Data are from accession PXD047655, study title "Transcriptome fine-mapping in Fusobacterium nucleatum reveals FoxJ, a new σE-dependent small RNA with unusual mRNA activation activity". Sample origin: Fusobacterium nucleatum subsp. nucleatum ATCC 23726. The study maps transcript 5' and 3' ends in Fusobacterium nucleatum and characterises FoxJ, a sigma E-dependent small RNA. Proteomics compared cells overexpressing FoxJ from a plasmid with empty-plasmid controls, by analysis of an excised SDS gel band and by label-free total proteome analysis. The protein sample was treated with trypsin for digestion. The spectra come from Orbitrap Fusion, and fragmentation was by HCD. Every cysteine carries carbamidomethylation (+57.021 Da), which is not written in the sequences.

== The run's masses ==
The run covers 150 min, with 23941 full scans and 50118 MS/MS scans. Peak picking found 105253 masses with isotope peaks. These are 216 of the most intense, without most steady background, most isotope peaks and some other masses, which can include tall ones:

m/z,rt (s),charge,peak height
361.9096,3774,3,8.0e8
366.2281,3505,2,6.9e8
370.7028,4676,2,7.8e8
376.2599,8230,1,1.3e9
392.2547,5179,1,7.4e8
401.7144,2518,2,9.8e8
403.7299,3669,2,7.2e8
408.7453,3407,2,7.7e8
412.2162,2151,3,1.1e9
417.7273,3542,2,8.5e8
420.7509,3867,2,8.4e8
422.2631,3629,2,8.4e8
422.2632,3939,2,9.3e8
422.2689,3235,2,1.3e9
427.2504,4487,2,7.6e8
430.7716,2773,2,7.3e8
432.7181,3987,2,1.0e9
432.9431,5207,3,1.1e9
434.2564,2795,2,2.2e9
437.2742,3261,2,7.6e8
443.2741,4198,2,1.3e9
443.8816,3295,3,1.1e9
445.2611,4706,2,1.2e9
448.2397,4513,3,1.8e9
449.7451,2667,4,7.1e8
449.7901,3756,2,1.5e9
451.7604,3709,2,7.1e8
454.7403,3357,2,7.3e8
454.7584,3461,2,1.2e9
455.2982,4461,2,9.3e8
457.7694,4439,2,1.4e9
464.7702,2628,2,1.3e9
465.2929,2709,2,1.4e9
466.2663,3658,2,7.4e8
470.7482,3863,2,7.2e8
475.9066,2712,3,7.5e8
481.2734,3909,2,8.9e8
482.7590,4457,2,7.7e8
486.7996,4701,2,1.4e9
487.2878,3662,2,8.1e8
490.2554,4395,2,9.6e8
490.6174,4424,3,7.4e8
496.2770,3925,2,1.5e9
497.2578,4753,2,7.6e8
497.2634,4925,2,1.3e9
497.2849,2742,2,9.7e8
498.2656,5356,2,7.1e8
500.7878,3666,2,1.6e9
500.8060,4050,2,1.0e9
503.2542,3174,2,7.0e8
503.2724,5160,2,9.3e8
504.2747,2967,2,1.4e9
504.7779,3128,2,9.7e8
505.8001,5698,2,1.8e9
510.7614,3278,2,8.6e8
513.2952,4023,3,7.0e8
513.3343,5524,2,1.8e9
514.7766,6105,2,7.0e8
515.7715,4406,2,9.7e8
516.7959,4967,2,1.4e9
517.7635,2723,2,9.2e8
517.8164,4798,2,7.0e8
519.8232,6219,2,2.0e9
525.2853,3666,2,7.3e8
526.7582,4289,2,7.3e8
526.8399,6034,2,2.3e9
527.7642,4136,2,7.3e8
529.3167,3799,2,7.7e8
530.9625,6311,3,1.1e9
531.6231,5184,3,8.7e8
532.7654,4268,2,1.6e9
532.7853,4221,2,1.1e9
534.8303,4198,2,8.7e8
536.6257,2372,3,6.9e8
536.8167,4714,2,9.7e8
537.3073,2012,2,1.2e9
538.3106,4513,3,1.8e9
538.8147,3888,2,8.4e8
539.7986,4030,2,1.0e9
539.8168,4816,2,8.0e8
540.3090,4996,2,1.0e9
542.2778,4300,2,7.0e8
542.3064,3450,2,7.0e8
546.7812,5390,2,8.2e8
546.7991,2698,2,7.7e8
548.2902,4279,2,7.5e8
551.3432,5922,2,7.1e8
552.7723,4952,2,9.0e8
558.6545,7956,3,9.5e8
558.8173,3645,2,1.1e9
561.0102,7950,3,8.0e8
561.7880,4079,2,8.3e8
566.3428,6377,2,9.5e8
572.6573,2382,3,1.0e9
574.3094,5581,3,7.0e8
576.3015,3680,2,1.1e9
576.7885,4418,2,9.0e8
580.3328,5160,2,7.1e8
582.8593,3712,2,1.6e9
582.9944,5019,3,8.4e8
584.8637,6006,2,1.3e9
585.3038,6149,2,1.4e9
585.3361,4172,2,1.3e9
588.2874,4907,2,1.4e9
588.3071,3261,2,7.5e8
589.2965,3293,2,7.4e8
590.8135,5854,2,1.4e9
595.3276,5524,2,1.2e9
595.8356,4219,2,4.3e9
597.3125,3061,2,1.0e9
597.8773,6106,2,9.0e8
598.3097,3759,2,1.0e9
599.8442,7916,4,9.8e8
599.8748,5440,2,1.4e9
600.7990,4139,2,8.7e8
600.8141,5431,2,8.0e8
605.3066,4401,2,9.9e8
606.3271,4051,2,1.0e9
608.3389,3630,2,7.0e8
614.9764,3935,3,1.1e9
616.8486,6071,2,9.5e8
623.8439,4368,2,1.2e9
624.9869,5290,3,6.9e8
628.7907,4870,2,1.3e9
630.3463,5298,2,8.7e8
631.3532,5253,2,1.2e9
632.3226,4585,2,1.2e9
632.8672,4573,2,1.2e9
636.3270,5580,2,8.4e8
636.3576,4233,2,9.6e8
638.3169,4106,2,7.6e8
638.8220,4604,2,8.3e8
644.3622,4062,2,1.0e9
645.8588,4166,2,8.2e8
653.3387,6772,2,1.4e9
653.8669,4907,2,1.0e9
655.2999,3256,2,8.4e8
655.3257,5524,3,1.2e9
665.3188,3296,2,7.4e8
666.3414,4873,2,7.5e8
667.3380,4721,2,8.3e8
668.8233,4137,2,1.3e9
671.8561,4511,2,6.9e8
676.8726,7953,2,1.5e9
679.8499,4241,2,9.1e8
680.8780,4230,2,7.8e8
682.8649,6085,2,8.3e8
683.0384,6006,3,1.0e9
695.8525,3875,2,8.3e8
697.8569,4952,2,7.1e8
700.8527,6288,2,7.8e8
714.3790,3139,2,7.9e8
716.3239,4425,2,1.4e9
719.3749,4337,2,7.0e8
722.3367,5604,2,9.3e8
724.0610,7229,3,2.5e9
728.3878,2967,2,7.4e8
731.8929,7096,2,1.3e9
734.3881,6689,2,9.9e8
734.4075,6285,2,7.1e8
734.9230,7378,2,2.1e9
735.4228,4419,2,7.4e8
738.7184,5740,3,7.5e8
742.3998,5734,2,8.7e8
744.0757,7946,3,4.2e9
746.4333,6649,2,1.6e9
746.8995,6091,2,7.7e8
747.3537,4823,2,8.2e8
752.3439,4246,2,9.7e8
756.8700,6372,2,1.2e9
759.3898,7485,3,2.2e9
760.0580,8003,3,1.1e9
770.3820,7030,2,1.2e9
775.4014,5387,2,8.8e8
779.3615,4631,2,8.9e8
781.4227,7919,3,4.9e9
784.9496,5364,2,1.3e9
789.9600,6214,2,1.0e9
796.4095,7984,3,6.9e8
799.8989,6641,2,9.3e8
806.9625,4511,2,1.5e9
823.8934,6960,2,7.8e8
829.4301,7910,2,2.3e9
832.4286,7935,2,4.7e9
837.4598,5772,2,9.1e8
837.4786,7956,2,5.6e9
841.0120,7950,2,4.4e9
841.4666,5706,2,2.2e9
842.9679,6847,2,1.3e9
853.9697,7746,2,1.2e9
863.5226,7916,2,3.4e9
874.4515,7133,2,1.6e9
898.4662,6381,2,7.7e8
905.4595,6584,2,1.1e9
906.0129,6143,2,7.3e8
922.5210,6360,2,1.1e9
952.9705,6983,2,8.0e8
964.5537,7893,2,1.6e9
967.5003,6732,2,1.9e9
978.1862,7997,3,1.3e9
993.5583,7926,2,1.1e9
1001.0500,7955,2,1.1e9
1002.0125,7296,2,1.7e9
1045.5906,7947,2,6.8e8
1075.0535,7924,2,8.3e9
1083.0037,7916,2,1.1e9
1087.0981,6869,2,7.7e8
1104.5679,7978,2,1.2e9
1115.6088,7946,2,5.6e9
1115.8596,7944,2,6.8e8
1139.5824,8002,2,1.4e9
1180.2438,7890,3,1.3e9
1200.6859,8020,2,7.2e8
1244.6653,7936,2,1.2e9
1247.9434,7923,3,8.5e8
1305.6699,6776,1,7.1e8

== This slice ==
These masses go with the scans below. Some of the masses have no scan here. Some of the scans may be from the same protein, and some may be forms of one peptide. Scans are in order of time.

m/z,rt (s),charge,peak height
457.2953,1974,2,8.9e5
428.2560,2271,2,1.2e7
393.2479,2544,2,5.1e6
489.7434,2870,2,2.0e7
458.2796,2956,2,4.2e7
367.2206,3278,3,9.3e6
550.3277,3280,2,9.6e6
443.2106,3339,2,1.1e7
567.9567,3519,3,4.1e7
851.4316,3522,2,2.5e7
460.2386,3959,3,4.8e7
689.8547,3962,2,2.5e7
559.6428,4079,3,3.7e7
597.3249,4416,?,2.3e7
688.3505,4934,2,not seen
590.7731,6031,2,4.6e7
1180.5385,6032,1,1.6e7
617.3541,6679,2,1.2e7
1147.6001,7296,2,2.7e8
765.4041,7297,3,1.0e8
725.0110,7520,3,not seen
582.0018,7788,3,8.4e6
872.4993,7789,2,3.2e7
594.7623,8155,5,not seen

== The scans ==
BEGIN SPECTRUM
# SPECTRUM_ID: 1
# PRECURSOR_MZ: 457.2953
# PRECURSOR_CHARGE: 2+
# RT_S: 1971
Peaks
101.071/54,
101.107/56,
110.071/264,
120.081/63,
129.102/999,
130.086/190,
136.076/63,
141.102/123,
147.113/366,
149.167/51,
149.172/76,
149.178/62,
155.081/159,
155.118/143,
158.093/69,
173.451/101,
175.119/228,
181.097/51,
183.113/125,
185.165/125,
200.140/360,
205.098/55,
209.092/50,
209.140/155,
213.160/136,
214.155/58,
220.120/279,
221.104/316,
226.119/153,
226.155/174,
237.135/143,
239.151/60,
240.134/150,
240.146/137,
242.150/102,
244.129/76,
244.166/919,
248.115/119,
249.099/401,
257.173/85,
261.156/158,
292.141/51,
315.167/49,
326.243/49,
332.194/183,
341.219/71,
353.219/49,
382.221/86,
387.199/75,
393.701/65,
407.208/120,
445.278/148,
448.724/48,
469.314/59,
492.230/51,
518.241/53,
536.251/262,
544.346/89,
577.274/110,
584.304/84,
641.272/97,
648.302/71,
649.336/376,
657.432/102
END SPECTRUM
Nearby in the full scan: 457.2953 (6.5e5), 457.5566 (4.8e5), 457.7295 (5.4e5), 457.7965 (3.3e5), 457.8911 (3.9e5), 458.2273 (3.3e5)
Candidate: KQIVIANK, firm, 99%
Fragment ions:
  101.07 immonium Q
  101.11 a(1)
  129.10 y(1)-H2O
  130.09 y(1)-NH3
  147.11 y(1)
  226.16 b(4)-H2O(2+)
  239.15 b(2)-H2O
  240.13 b(2)-NH3
  244.13 y(2)-NH3
  261.16 y(2)
  315.17 y(3)-NH3
  332.19 y(3)
  353.22 b(3)-NH3
  445.28 y(4)
  469.31 b(4)
  544.35 y(5)
  657.43 y(6)

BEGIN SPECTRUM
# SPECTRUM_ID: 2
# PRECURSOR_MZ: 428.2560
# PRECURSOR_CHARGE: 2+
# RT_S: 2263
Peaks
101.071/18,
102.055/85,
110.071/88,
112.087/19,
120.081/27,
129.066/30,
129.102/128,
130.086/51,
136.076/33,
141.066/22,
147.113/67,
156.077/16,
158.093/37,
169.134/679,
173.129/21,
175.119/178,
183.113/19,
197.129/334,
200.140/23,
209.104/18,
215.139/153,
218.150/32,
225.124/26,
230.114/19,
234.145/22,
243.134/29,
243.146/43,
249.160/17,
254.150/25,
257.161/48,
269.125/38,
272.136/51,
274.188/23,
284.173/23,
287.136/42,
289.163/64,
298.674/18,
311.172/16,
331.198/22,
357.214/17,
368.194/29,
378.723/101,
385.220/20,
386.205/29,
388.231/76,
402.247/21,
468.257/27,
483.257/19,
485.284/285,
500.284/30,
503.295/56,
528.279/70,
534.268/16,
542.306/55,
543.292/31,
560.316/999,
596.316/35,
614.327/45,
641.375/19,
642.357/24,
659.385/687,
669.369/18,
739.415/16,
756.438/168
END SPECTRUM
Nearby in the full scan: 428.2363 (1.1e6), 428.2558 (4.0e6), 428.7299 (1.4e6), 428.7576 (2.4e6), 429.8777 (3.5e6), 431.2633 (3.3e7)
Candidate: VPVGTQVR, firm, 99%
Fragment ions:
  101.07 immonium Q
  112.09 immonium R-NH3
  158.09 y(1)-NH3
  169.13 a(2)
  175.12 y(1)
  197.13 b(2)
  230.11 int(TQ)
  243.15 y(4)-H2O(2+)
  254.15 int(PVG)
  257.16 y(2)-NH3
  269.13 int(GTQ-H2O)
  274.19 y(2)
  287.14 int(GTQ)
  378.72 y(7)(2+)
  385.22 y(3)-NH3
  386.21 int(VGTQ)
  402.25 y(3)
  483.26 int(PVGTQ)
  485.28 y(4)-H2O
  503.30 y(4)
  542.31 y(5)-H2O
  543.29 y(5)-NH3
  560.32 y(5)
  641.38 y(6)-H2O
  642.36 y(6)-NH3
  659.39 y(6)
  739.42 y(7)-NH3
  756.44 y(7)

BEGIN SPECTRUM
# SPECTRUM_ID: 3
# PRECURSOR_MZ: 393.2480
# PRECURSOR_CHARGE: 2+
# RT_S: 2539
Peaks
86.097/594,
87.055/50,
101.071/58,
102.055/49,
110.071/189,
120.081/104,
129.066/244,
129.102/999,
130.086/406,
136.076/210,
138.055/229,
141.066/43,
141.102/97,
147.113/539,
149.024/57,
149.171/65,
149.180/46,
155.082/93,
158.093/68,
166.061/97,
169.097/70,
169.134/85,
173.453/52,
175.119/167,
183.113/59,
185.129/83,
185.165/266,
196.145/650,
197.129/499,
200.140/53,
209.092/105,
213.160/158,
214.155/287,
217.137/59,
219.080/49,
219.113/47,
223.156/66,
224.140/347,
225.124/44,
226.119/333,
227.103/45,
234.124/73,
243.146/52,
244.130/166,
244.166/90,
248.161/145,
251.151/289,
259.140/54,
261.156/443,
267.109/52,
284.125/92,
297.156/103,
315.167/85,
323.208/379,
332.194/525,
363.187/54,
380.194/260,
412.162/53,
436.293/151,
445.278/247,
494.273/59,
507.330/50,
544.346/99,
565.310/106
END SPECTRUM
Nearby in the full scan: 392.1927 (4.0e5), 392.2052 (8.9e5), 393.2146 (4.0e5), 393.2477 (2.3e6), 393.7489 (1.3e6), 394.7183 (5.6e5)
Compared with scan 1, the neutral mass is about 128.09 Da lighter. The peaks in common include that scan's y(1), y(2), y(3), y(4) and y(5).
Candidate: QIVIANK, firm, 99%
Fragment ions:
  86.10 immonium L/I
  87.06 immonium N
  101.07 a(1)
  129.10 y(1)-H2O
  130.09 y(1)-NH3
  147.11 y(1)
  214.16 a(2)
  224.14 b(2)-H2O
  225.12 b(2)-NH3
  243.15 y(2)-H2O
  244.13 y(2)-NH3
  261.16 y(2)
  315.17 y(3)-NH3
  323.21 b(3)-H2O
  332.19 y(3)
  436.29 b(4)-H2O
  445.28 y(4)
  507.33 b(5)-H2O
  544.35 y(5)

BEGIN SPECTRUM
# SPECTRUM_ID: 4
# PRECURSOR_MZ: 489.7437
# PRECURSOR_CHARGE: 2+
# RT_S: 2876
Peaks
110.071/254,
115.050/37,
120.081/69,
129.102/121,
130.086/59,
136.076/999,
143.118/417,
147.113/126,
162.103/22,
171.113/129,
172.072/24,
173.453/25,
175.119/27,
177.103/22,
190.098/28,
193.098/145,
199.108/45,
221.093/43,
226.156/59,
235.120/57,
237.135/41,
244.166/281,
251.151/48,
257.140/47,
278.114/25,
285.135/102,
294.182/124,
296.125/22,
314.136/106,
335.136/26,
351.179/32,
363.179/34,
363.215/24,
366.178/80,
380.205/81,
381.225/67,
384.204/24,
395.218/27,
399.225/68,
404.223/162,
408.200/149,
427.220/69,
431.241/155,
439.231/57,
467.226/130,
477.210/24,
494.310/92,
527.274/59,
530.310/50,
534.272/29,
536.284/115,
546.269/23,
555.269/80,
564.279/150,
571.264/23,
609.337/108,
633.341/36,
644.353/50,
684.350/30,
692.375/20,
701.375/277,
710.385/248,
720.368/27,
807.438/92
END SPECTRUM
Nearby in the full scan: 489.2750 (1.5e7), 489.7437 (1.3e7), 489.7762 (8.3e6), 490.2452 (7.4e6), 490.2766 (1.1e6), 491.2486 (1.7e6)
Candidate: GGYGNVHFK, firm, 99%
Fragment ions:
  110.07 immonium H
  115.05 b(2)
  120.08 immonium F
  129.10 y(1)-H2O
  130.09 y(1)-NH3
  136.08 immonium Y
  147.11 y(1)
  278.11 b(3)
  294.18 y(2)
  335.14 b(4)
  351.18 int(NVH)
  384.20 int(VHF)
  408.20 int(GNVH)
  431.24 y(3)
  530.31 y(4)
  644.35 y(5)
  684.35 y(6)-NH3
  701.38 y(6)
Another precursor seems to contribute: GIPTDIHPK, 2+, precursor 489.28. Ions: b(2) 171.11, y(2) 244.17, y(3) 381.23, y(4) 494.31, y(5) 609.34, y(6) 710.39, y(7) 807.44

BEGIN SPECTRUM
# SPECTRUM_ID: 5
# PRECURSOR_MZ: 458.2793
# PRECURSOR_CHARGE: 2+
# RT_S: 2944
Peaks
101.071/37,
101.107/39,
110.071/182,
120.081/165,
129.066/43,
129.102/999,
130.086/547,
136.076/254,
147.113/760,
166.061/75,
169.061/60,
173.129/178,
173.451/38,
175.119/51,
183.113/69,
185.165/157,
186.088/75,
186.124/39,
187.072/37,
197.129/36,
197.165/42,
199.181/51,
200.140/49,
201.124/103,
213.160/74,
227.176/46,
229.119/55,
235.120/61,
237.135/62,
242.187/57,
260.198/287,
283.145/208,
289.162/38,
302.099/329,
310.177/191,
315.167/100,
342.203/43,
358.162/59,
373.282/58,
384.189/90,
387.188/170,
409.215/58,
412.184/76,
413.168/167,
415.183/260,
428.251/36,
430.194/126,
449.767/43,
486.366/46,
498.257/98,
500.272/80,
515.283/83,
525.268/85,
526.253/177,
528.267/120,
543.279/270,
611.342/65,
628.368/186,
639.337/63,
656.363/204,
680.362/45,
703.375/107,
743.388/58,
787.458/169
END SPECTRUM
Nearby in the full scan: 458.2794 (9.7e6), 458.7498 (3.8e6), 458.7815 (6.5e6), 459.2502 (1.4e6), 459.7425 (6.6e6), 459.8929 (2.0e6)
Candidate: KGEDLIIK, firm, 99%
Fragment ions:
  101.11 a(1)
  129.10 y(1)-H2O
  130.09 y(1)-NH3
  147.11 y(1)
  186.12 b(2)
  242.19 y(2)-H2O
  260.20 y(2)
  302.10 int(GED)
  315.17 b(3)
  342.20 int(DLI)
  358.16 int(EDL)
  373.28 y(3)
  412.18 b(4)-H2O
  413.17 b(4)-NH3
  415.18 int(GEDL)
  430.19 b(4)
  449.77 p-NH3(2+)
  486.37 y(4)
  515.28 a(5)
  525.27 b(5)-H2O
  526.25 b(5)-NH3
  543.28 b(5)
  628.37 a(6)
  639.34 b(6)-NH3
  656.36 b(6)
  787.46 y(7)

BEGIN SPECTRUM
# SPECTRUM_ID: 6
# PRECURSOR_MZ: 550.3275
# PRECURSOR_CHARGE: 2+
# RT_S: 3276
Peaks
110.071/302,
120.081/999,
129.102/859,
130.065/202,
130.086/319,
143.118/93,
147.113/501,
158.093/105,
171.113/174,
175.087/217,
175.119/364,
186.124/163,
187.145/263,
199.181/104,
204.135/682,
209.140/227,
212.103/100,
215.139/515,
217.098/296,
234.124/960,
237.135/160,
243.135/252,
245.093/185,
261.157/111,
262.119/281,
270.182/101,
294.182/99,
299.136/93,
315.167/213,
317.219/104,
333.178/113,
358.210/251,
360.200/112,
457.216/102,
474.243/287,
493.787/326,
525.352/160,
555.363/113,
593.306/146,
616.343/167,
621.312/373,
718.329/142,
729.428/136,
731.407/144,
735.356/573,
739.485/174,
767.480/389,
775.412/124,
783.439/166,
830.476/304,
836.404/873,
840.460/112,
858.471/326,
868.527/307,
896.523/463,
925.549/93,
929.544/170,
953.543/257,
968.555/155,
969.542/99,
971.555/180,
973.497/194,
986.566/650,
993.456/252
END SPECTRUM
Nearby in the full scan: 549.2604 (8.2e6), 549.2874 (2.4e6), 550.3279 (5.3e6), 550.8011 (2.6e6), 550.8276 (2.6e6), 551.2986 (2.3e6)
Candidate: LGVVRLEEGK, firm, 99%
Fragment ions:
  129.10 y(1)-H2O
  130.09 y(1)-NH3
  143.12 a(2)
  147.11 y(1)
  171.11 b(2)
  186.12 y(2)-H2O
  204.14 y(2)
  270.18 b(3)
  315.17 y(3)-H2O
  333.18 y(3)
  493.79 y(9)(2+)
  525.35 b(5)
  731.41 y(6)
  739.49 a(7)
  767.48 b(7)
  830.48 y(7)
  868.53 a(8)
  896.52 b(8)
  925.55 a(9)
  929.54 y(8)
  953.54 b(9)
  968.56 y(9)-H2O
  969.54 y(9)-NH3
  986.57 y(9)
Another precursor seems to contribute: NFTNFNNAR, 2+, precursor 549.26. Ions: y(1) 175.12, b(2) 262.12, y(3) 360.20, y(4) 474.24, y(5) 621.31, y(6) 735.36, y(7) 836.40

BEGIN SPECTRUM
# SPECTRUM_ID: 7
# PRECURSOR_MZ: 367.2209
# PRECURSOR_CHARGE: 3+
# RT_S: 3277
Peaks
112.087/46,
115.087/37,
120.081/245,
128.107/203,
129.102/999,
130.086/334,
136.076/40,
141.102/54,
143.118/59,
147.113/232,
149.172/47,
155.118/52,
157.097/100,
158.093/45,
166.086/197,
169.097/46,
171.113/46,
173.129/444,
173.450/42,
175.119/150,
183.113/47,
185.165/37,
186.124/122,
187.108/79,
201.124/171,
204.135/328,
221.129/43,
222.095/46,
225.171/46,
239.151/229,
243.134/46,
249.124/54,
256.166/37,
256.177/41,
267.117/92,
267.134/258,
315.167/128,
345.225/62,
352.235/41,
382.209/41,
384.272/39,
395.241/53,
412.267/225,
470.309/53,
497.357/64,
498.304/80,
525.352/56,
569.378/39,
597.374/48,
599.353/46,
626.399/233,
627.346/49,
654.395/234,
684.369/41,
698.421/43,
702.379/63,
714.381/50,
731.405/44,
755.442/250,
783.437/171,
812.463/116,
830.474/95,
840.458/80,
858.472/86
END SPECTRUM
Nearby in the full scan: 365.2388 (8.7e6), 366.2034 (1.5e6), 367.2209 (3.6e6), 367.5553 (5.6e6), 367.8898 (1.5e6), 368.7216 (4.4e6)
The same neutral mass as scan 6, at another charge and at about the same time. Shared peaks include scan 6's b(2), b(5), y(1), y(2), y(6) and y(7).
Candidate: LGVVRLEEGK, firm, 99%
Fragment ions:
  112.09 immonium R-NH3
  129.10 y(1)-H2O
  130.09 y(1)-NH3
  143.12 a(2)
  147.11 y(1)
  171.11 b(2)
  186.12 y(2)-H2O
  187.11 y(2)-NH3
  204.14 y(2)
  256.17 int(GVV)
  315.17 y(3)-H2O
  412.27 int(GVVR)
  497.36 a(5)
  498.30 int(VRLE)
  525.35 b(5)
  714.38 y(6)-NH3
  731.41 y(6)
  812.46 y(7)-H2O
  830.47 y(7)

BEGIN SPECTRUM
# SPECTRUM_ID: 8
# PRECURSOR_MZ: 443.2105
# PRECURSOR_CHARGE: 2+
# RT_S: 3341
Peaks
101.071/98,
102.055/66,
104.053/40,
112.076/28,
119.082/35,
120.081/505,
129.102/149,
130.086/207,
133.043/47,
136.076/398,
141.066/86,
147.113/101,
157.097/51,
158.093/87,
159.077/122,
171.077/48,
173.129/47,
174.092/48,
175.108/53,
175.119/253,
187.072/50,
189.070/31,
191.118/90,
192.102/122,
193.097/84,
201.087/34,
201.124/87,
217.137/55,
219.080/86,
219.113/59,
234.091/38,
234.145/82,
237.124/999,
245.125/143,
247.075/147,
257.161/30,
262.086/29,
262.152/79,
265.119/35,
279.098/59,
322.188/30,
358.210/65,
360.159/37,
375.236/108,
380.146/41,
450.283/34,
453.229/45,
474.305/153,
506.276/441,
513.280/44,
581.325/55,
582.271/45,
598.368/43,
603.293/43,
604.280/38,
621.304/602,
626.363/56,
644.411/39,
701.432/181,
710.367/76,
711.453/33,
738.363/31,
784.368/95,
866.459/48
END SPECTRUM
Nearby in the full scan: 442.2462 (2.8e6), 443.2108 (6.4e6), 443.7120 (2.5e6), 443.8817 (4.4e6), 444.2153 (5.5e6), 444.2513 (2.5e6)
Candidate: TYDMLSR, firm, 99%
Fragment ions:
  104.05 immonium M
  136.08 immonium Y
  158.09 y(1)-NH3
  173.13 int(LS-CO)
  175.12 y(1)
  201.12 int(LS)
  219.08 int(DM-CO)
  237.12 a(2)
  245.13 y(2)-NH3
  247.08 int(DM)
  262.15 y(2)
  265.12 b(2)
  279.10 int(YD)
  358.21 y(3)-NH3
  360.16 int(DML)
  375.24 y(3)
  380.15 b(3)
  506.28 y(4)
  603.29 y(5)-H2O
  604.28 y(5)-NH3
  621.30 y(5)
  784.37 y(6)
Another precursor seems to contribute: TTCTGVEMFRK, 3+, precursor 443.88. Ions: y(1) 147.11, y(3) 450.28, y(4) 581.33, y(5) 710.37, y(7) 866.46

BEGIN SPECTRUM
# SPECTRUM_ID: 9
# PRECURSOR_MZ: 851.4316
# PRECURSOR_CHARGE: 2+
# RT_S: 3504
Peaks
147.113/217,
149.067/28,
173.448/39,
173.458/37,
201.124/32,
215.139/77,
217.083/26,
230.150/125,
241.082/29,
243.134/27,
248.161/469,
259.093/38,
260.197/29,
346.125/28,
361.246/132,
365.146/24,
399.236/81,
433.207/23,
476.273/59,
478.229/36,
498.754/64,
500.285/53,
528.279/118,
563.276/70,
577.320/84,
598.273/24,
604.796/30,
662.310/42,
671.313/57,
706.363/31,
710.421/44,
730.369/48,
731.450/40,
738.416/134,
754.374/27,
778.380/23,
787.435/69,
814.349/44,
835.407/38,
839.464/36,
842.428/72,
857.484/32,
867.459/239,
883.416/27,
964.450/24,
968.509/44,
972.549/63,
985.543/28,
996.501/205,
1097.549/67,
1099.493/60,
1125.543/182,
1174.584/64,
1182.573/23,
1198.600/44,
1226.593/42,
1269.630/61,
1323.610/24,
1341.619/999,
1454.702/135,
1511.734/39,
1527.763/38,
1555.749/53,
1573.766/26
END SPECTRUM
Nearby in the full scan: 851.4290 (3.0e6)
Candidate: IEREPLEEETDITK, firm, 99%
Fragment ions:
  147.11 y(1)
  215.14 a(2)
  217.08 int(TD)
  230.15 y(2)-H2O
  241.08 int(EE-H2O)
  243.13 b(2)
  248.16 y(2)
  259.09 int(EE)
  346.13 int(ETD)
  361.25 y(3)
  399.24 b(3)
  476.27 y(4)
  498.75 b(8)(2+)
  500.29 a(4)
  528.28 b(4)
  563.28 b(9)(2+)
  577.32 y(5)
  598.27 int(PLEEE)
  604.80 b(10)-H2O(2+)
  662.31 b(11)-H2O(2+)
  671.31 b(11)(2+)
  706.36 y(6)
  710.42 a(6)
  730.37 y(12)(2+)
  738.42 b(6)
  778.38 b(13)(2+)
  835.41 y(7)
  839.46 a(7)
  842.43 p-H2O(2+)
  867.46 b(7)
  964.45 y(8)
  968.51 a(8)
  996.50 b(8)
  1097.55 a(9)
  1125.54 b(9)
  1174.58 y(10)
  1198.60 a(10)
  1226.59 b(10)
  1323.61 b(11)-H2O
  1341.62 b(11)
  1454.70 b(12)
  1527.76 a(13)
  1555.75 b(13)

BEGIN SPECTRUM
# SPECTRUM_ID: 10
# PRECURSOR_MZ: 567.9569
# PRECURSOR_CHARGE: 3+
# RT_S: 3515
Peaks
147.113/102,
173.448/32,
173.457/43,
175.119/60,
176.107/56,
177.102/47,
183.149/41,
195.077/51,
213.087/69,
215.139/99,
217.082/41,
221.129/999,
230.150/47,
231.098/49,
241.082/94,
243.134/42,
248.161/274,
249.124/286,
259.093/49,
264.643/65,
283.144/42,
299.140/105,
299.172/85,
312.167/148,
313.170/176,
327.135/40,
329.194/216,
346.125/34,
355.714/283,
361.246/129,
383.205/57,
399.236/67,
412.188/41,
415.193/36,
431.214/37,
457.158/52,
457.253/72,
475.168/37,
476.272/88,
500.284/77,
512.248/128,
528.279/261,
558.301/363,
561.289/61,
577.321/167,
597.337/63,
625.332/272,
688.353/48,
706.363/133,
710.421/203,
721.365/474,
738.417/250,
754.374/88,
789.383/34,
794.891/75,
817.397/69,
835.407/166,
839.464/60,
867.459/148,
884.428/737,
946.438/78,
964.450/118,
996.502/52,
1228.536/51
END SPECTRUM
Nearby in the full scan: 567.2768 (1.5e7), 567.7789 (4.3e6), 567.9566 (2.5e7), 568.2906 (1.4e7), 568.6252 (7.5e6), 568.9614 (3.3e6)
Same neutral mass as scan 9, in a different charge state and at about the same time. Shared peaks include scan 9's y(1), y(2), y(3), y(4), y(5), y(6), y(7) and y(8).
Candidate: IEREPLEEETDITK, firm, 99%
Fragment ions:
  147.11 y(1)
  213.09 int(ET-H2O)
  215.14 a(2)
  217.08 int(TD)
  230.15 y(2)-H2O
  231.10 int(ET)
  241.08 int(EE-H2O)
  243.13 b(2)
  248.16 y(2)
  259.09 int(EE)
  264.64 b(4)(2+)
  313.17 b(5)(2+)
  346.13 int(ETD)
  361.25 y(3)
  383.21 int(REP)
  399.24 b(3)
  415.19 int(ERE)
  431.21 int(TDIT)
  475.17 int(EETD)
  476.27 y(4)
  500.28 a(4)
  512.25 int(EREP)
  528.28 b(4)
  577.32 y(5)
  597.34 a(5)
  625.33 b(5)
  688.35 y(6)-H2O
  706.36 y(6)
  710.42 a(6)
  721.37 y(12)-H2O(2+)
  738.42 b(6)
  794.89 y(13)(2+)
  817.40 y(7)-H2O
  835.41 y(7)
  839.46 a(7)
  867.46 b(7)
  946.44 y(8)-H2O
  964.45 y(8)
  996.50 b(8)
Another precursor seems to contribute: TFYYTQPGR, 2+, precursor 566.78. Ions: y(1) 175.12, b(2) 249.12, y(3) 329.19, b(3) 412.19, y(4) 457.25, y(5) 558.30, y(7) 884.43

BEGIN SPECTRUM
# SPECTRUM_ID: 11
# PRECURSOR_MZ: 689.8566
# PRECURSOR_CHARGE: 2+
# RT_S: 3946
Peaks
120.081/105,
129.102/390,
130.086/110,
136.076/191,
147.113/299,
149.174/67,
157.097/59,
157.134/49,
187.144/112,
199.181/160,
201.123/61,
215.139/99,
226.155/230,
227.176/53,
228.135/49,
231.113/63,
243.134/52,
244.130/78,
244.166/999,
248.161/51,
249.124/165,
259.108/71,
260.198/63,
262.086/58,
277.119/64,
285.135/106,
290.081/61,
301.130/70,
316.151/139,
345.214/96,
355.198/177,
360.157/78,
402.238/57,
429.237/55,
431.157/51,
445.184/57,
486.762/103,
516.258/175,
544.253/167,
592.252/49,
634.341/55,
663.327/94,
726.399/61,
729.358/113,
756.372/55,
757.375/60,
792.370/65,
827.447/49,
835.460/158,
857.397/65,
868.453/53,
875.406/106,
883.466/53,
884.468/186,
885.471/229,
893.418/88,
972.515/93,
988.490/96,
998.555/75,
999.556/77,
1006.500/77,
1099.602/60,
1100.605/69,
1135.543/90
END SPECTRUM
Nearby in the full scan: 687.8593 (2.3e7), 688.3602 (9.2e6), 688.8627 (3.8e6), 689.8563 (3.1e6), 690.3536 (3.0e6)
Candidate: VGSYHFTTLEPK, firm, 99%
Fragment ions:
  120.08 immonium F
  129.10 a(2)
  130.09 y(1)-NH3
  136.08 immonium Y
  147.11 y(1)
  157.10 b(2)
  187.14 int(TL-CO)
  215.14 int(TL)
  226.16 y(2)-H2O
  231.11 int(FT-H2O)
  243.13 int(LE)
  244.13 b(3)
  244.17 y(2)
  249.12 int(FT)
  285.14 int(HF)
  301.13 int(YH)
  355.20 y(3)-H2O
  445.18 int(GSYH)
  486.76 y(8)(2+)
  516.26 a(5)
  544.25 b(5)
  792.37 b(7)
  835.46 y(7)
  875.41 b(8)-H2O
  893.42 b(8)
  972.52 y(8)
  988.49 b(9)-H2O
  1006.50 b(9)
  1135.54 b(10)

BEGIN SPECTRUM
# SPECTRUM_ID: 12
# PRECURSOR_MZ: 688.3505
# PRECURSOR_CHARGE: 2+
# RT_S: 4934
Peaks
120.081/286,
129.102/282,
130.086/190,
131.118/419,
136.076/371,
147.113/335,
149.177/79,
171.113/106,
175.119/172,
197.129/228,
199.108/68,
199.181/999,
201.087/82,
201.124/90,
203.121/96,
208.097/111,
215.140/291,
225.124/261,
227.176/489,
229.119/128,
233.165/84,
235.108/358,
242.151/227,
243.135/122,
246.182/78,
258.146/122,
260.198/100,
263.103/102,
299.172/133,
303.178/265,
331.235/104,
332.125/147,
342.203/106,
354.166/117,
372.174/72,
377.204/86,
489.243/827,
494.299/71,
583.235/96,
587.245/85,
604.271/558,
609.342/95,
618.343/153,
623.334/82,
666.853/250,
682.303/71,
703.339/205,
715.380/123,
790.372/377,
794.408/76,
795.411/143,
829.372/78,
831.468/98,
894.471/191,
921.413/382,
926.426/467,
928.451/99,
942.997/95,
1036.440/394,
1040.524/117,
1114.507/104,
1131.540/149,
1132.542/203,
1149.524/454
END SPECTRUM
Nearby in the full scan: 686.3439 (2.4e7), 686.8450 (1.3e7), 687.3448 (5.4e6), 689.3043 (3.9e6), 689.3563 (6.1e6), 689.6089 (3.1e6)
Candidate: LILDMSVN(deam)GEQR, firm, 99%
Fragment ions:
  175.12 y(1)
  199.18 a(2)
  227.18 b(2)
  303.18 y(2)
  342.20 int(ILD)
  489.24 y(4)
  587.25 y(5)-NH3
  604.27 y(5)
  703.34 y(6)
  790.37 y(7)
  921.41 y(8)
  1036.44 y(9)
  1149.52 y(10)

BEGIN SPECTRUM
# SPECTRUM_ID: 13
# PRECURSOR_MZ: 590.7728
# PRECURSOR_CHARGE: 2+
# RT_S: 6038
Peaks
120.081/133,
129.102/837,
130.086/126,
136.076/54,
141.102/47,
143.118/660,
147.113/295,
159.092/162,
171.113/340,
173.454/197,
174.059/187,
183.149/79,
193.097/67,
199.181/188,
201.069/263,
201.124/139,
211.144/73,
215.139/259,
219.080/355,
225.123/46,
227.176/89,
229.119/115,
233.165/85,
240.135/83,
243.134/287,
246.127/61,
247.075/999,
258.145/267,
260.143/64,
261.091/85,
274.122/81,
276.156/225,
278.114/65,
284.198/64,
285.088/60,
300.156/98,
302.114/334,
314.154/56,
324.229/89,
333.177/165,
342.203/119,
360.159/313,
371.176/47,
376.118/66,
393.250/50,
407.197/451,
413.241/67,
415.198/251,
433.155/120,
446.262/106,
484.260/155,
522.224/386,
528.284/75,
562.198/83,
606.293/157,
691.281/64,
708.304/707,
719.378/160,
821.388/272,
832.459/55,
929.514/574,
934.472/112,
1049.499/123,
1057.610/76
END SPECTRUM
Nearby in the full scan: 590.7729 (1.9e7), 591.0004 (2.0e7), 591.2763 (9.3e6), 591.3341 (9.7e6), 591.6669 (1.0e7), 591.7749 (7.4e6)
Candidate: MDLIWDMEK, firm, 99%
Fragment ions:
  129.10 y(1)-H2O
  130.09 y(1)-NH3
  147.11 y(1)
  159.09 immonium W
  219.08 a(2)
  247.08 b(2)
  258.15 y(2)-H2O
  276.16 y(2)
  342.20 int(DLI)
  360.16 b(3)
  376.12 int(DME)
  407.20 y(3)
  415.20 int(IWD)
  433.16 int(WDM)
  522.22 y(4)
  528.28 int(DLIW)
  562.20 int(WDME)
  691.28 y(5)-NH3
  708.30 y(5)
  821.39 y(6)
  934.47 y(7)
  1049.50 y(8)
Another precursor seems to contribute: AVLEIGMKPILCIGEK, 3+, precursor 591.00. Ions: b(2) 171.11, b(3) 284.20, y(3) 333.18, b(4) 413.24, y(4) 446.26, y(5) 606.29, y(6) 719.38, y(7) 832.46, y(8) 929.51, y(9) 1057.61

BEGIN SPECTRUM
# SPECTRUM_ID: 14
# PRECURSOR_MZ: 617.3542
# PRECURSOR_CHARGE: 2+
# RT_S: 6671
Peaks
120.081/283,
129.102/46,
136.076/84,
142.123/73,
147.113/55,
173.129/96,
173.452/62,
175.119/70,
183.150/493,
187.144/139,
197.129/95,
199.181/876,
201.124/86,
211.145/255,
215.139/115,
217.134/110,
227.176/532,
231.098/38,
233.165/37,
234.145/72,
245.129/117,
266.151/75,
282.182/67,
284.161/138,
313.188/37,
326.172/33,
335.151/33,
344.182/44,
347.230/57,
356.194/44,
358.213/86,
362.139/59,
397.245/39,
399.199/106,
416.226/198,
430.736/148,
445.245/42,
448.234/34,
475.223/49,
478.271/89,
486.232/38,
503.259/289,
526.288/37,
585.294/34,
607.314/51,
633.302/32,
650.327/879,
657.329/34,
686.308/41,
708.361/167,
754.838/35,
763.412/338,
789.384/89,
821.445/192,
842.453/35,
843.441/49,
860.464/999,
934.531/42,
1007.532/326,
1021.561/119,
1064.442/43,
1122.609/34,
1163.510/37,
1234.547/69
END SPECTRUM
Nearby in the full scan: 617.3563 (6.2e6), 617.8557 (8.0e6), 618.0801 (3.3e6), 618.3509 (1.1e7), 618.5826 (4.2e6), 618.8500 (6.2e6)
Candidate: IIFPIFSPSGR, firm, 99%
Fragment ions:
  120.08 immonium F
  175.12 y(1)
  183.15 int(PI-CO)
  199.18 a(2)
  211.15 int(PI)
  217.13 int(FP-CO)
  227.18 b(2)
  245.13 int(FP)
  358.21 int(IFP)
  399.20 y(4)-NH3
  416.23 y(4)
  430.74 y(8)(2+)
  445.25 int(PIFS)
  486.23 y(5)-NH3
  503.26 y(5)
  633.30 y(6)-NH3
  650.33 y(6)
  763.41 y(7)
  842.45 y(8)-H2O
  843.44 y(8)-NH3
  860.46 y(8)
  1007.53 y(9)
Another precursor seems to contribute: LTSILTEMLSK, 2+, precursor 618.35. Ions: y(1) 147.11, b(2) 215.14, y(2) 234.15, y(3) 347.23, y(4) 478.27, y(5) 607.31, y(6) 708.36, y(7) 821.45, y(8) 934.53, y(9) 1021.56, y(10) 1122.61

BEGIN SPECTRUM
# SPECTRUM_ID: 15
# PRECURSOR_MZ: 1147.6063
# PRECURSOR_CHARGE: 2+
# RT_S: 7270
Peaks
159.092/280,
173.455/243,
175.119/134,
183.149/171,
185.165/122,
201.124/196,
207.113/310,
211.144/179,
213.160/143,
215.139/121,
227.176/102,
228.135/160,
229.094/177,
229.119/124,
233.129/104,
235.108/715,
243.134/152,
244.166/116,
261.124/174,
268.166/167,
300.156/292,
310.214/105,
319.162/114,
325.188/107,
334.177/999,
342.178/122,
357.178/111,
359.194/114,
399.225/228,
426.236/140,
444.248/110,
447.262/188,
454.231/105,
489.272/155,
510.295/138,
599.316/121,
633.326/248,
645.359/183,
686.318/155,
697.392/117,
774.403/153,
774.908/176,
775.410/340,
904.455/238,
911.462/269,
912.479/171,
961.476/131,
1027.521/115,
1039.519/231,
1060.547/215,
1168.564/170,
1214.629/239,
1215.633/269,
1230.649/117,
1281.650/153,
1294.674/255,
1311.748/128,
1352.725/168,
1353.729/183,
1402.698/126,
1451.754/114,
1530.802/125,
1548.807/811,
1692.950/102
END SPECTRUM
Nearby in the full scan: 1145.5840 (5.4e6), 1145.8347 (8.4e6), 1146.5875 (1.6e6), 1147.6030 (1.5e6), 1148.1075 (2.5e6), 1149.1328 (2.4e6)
Candidate: SFVIADIPGLIEGAHEGVGLGDK, firm, 99%
Fragment ions:
  183.15 int(IP-CO)
  185.17 int(VI-CO)
  201.12 int(DI-CO)
  207.11 a(2)
  211.14 int(IP)
  213.16 int(VI)
  215.14 int(IE-CO)
  227.18 int(LI)
  228.14 int(GLG)
  229.12 int(DI)
  235.11 b(2)
  243.13 int(IE)
  268.17 int(IPG)
  300.16 int(IAD)
  319.16 y(3)
  334.18 b(3)
  399.23 int(VIAD)
  447.26 b(4)
  489.27 y(5)
  510.30 int(PGLIE)
  633.33 b(6)
  645.36 y(7)
  774.40 y(8)
  774.91 y(16)(2+)
  911.46 y(9)
  1039.52 y(11)
  1168.56 y(12)
  1281.65 y(13)
  1451.75 y(15)
  1530.80 y(16)-H2O
  1548.81 y(16)

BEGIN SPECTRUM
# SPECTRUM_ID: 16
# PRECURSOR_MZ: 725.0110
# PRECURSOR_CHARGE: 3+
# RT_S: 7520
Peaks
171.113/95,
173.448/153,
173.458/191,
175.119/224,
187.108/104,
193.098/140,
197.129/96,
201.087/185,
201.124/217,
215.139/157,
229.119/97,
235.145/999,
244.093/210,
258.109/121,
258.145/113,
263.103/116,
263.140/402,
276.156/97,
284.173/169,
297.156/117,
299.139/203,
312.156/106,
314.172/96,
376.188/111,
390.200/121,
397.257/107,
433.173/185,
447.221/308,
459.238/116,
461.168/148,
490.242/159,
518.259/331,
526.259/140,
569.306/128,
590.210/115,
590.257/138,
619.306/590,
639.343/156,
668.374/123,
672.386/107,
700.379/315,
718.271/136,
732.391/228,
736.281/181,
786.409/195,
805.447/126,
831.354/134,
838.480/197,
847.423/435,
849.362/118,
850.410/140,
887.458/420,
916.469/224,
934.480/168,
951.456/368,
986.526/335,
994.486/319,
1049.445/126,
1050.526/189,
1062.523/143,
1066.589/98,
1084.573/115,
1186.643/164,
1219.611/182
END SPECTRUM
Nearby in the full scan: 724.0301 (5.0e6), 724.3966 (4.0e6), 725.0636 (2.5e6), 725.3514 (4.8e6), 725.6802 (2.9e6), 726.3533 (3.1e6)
Candidate: YVIGMDDESLVTFLHMM(ox)R, tentative, 45%; YVIGMDDESLVTFLHM(ox)MR, tentative, 45%
The doubt is over which residue is modified.
Fragment ions, taking the likeliest candidate:
  175.12 y(1)
  235.15 a(2)
  263.14 b(2)
  526.26 y(4)-CH4SO
  590.26 y(4)
  639.34 y(5)-CH4SO
  786.41 y(6)-CH4SO
  850.41 y(6)
  887.46 y(7)-CH4SO
  951.46 y(7)
  986.53 y(8)-CH4SO
  1050.53 y(8)
  1186.64 y(10)-CH4SO

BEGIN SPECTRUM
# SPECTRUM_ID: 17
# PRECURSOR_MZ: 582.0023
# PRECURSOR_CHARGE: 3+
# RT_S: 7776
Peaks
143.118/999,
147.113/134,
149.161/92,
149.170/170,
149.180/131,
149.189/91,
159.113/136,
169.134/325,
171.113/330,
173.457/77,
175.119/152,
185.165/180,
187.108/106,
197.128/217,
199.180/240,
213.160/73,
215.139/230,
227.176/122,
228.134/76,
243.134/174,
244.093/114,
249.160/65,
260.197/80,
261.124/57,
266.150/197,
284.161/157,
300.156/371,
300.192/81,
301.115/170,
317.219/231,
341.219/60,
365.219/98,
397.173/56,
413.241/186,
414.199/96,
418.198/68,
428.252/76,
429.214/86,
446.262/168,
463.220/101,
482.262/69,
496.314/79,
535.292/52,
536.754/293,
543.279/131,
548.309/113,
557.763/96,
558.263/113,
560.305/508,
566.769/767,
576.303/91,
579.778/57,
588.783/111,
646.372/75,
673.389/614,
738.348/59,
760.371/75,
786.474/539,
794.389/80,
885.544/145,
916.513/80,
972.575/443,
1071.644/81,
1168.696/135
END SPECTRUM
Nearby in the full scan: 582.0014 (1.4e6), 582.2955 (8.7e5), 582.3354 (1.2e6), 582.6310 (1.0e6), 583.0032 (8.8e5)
Candidate: GIEIYPVSVLLNEGLK, firm, 99%
Fragment ions:
  143.12 a(2)
  147.11 y(1)
  159.11 y(3)(2+)
  169.13 int(PV-CO)
  171.11 b(2)
  185.17 int(VL-CO)
  187.11 int(VS)
  197.13 int(PV)
  199.18 int(LL-CO)
  213.16 int(VL)
  215.14 int(IE-CO)
  227.18 int(LL)
  228.13 int(LN)
  243.13 int(IE)
  244.09 int(NE)
  260.20 y(2)
  261.12 int(YP)
  266.15 int(PVS-H2O)
  284.16 int(PVS)
  300.16 b(3)
  300.19 y(3)-NH3
  301.12 int(NEG)
  317.22 y(3)
  341.22 int(LLN)
  413.24 b(4)
  414.20 int(LNEG)
  428.25 y(4)-H2O
  446.26 y(4)
  496.31 int(PVSVL)
  543.28 y(5)-NH3
  548.31 a(5)
  560.31 y(5)
  576.30 b(5)
  673.39 y(6)
  786.47 y(7)
  885.54 y(8)
  972.58 y(9)
  1071.64 y(10)
  1168.70 y(11)

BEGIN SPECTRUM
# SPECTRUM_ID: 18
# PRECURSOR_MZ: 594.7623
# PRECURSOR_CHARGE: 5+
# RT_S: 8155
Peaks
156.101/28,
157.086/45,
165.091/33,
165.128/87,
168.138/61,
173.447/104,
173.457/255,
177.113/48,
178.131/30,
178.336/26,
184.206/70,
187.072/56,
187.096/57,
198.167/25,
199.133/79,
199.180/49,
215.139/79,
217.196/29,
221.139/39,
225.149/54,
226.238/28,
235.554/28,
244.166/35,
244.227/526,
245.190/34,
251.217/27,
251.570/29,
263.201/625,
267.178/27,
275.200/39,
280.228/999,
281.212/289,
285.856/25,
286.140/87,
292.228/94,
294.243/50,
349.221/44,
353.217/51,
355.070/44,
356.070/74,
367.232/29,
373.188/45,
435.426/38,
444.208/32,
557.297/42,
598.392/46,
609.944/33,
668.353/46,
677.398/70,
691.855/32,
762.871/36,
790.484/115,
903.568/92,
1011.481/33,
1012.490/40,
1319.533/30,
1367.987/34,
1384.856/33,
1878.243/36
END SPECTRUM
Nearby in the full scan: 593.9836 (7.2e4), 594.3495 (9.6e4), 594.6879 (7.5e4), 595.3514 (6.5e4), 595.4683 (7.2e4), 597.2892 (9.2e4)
Candidate: unknown

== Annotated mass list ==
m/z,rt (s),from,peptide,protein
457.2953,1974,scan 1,KQIVIANK,obg
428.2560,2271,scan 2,VPVGTQVR,obg
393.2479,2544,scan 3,QIVIANK,obg
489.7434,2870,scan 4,GGYGNVHFK,obg
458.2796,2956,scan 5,KGEDLIIK,obg
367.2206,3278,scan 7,LGVVRLEEGK,obg
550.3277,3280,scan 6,LGVVRLEEGK,obg
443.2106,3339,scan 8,TYDMLSR,obg
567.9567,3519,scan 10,IEREPLEEETDITK,obg
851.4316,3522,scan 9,IEREPLEEETDITK,obg
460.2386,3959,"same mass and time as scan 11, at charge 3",VGSYHFTTLEPK,obg
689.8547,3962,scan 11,VGSYHFTTLEPK,obg
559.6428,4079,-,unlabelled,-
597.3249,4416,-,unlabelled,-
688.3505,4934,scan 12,LILDMSVN(deam)GEQR,obg
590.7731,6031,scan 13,MDLIWDMEK,obg
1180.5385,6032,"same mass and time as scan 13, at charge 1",MDLIWDMEK,obg
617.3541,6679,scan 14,IIFPIFSPSGR,dnaG
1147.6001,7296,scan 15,SFVIADIPGLIEGAHEGVGLGDK,obg
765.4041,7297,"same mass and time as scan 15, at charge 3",SFVIADIPGLIEGAHEGVGLGDK,obg
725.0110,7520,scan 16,YVIGMDDESLVTFLHMM(ox)R (site uncertain),obg
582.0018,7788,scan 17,GIEIYPVSVLLNEGLK,obg
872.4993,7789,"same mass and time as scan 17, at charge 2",GIEIYPVSVLLNEGLK,obg
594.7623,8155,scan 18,unlabelled,-

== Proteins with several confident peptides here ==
- Scans 1, 2, 3, 4, 5, 6, 7, 8, 9, 10, 11, 12, 13, 15, 16 and 17: 14 peptides of GTPase Obg (obg, Q8RHS8). These scans cover residues 81-96, 103-114, 122-130, 185-229, 276-292, 304-319, 325-345 and 381-398 of its 428 residues.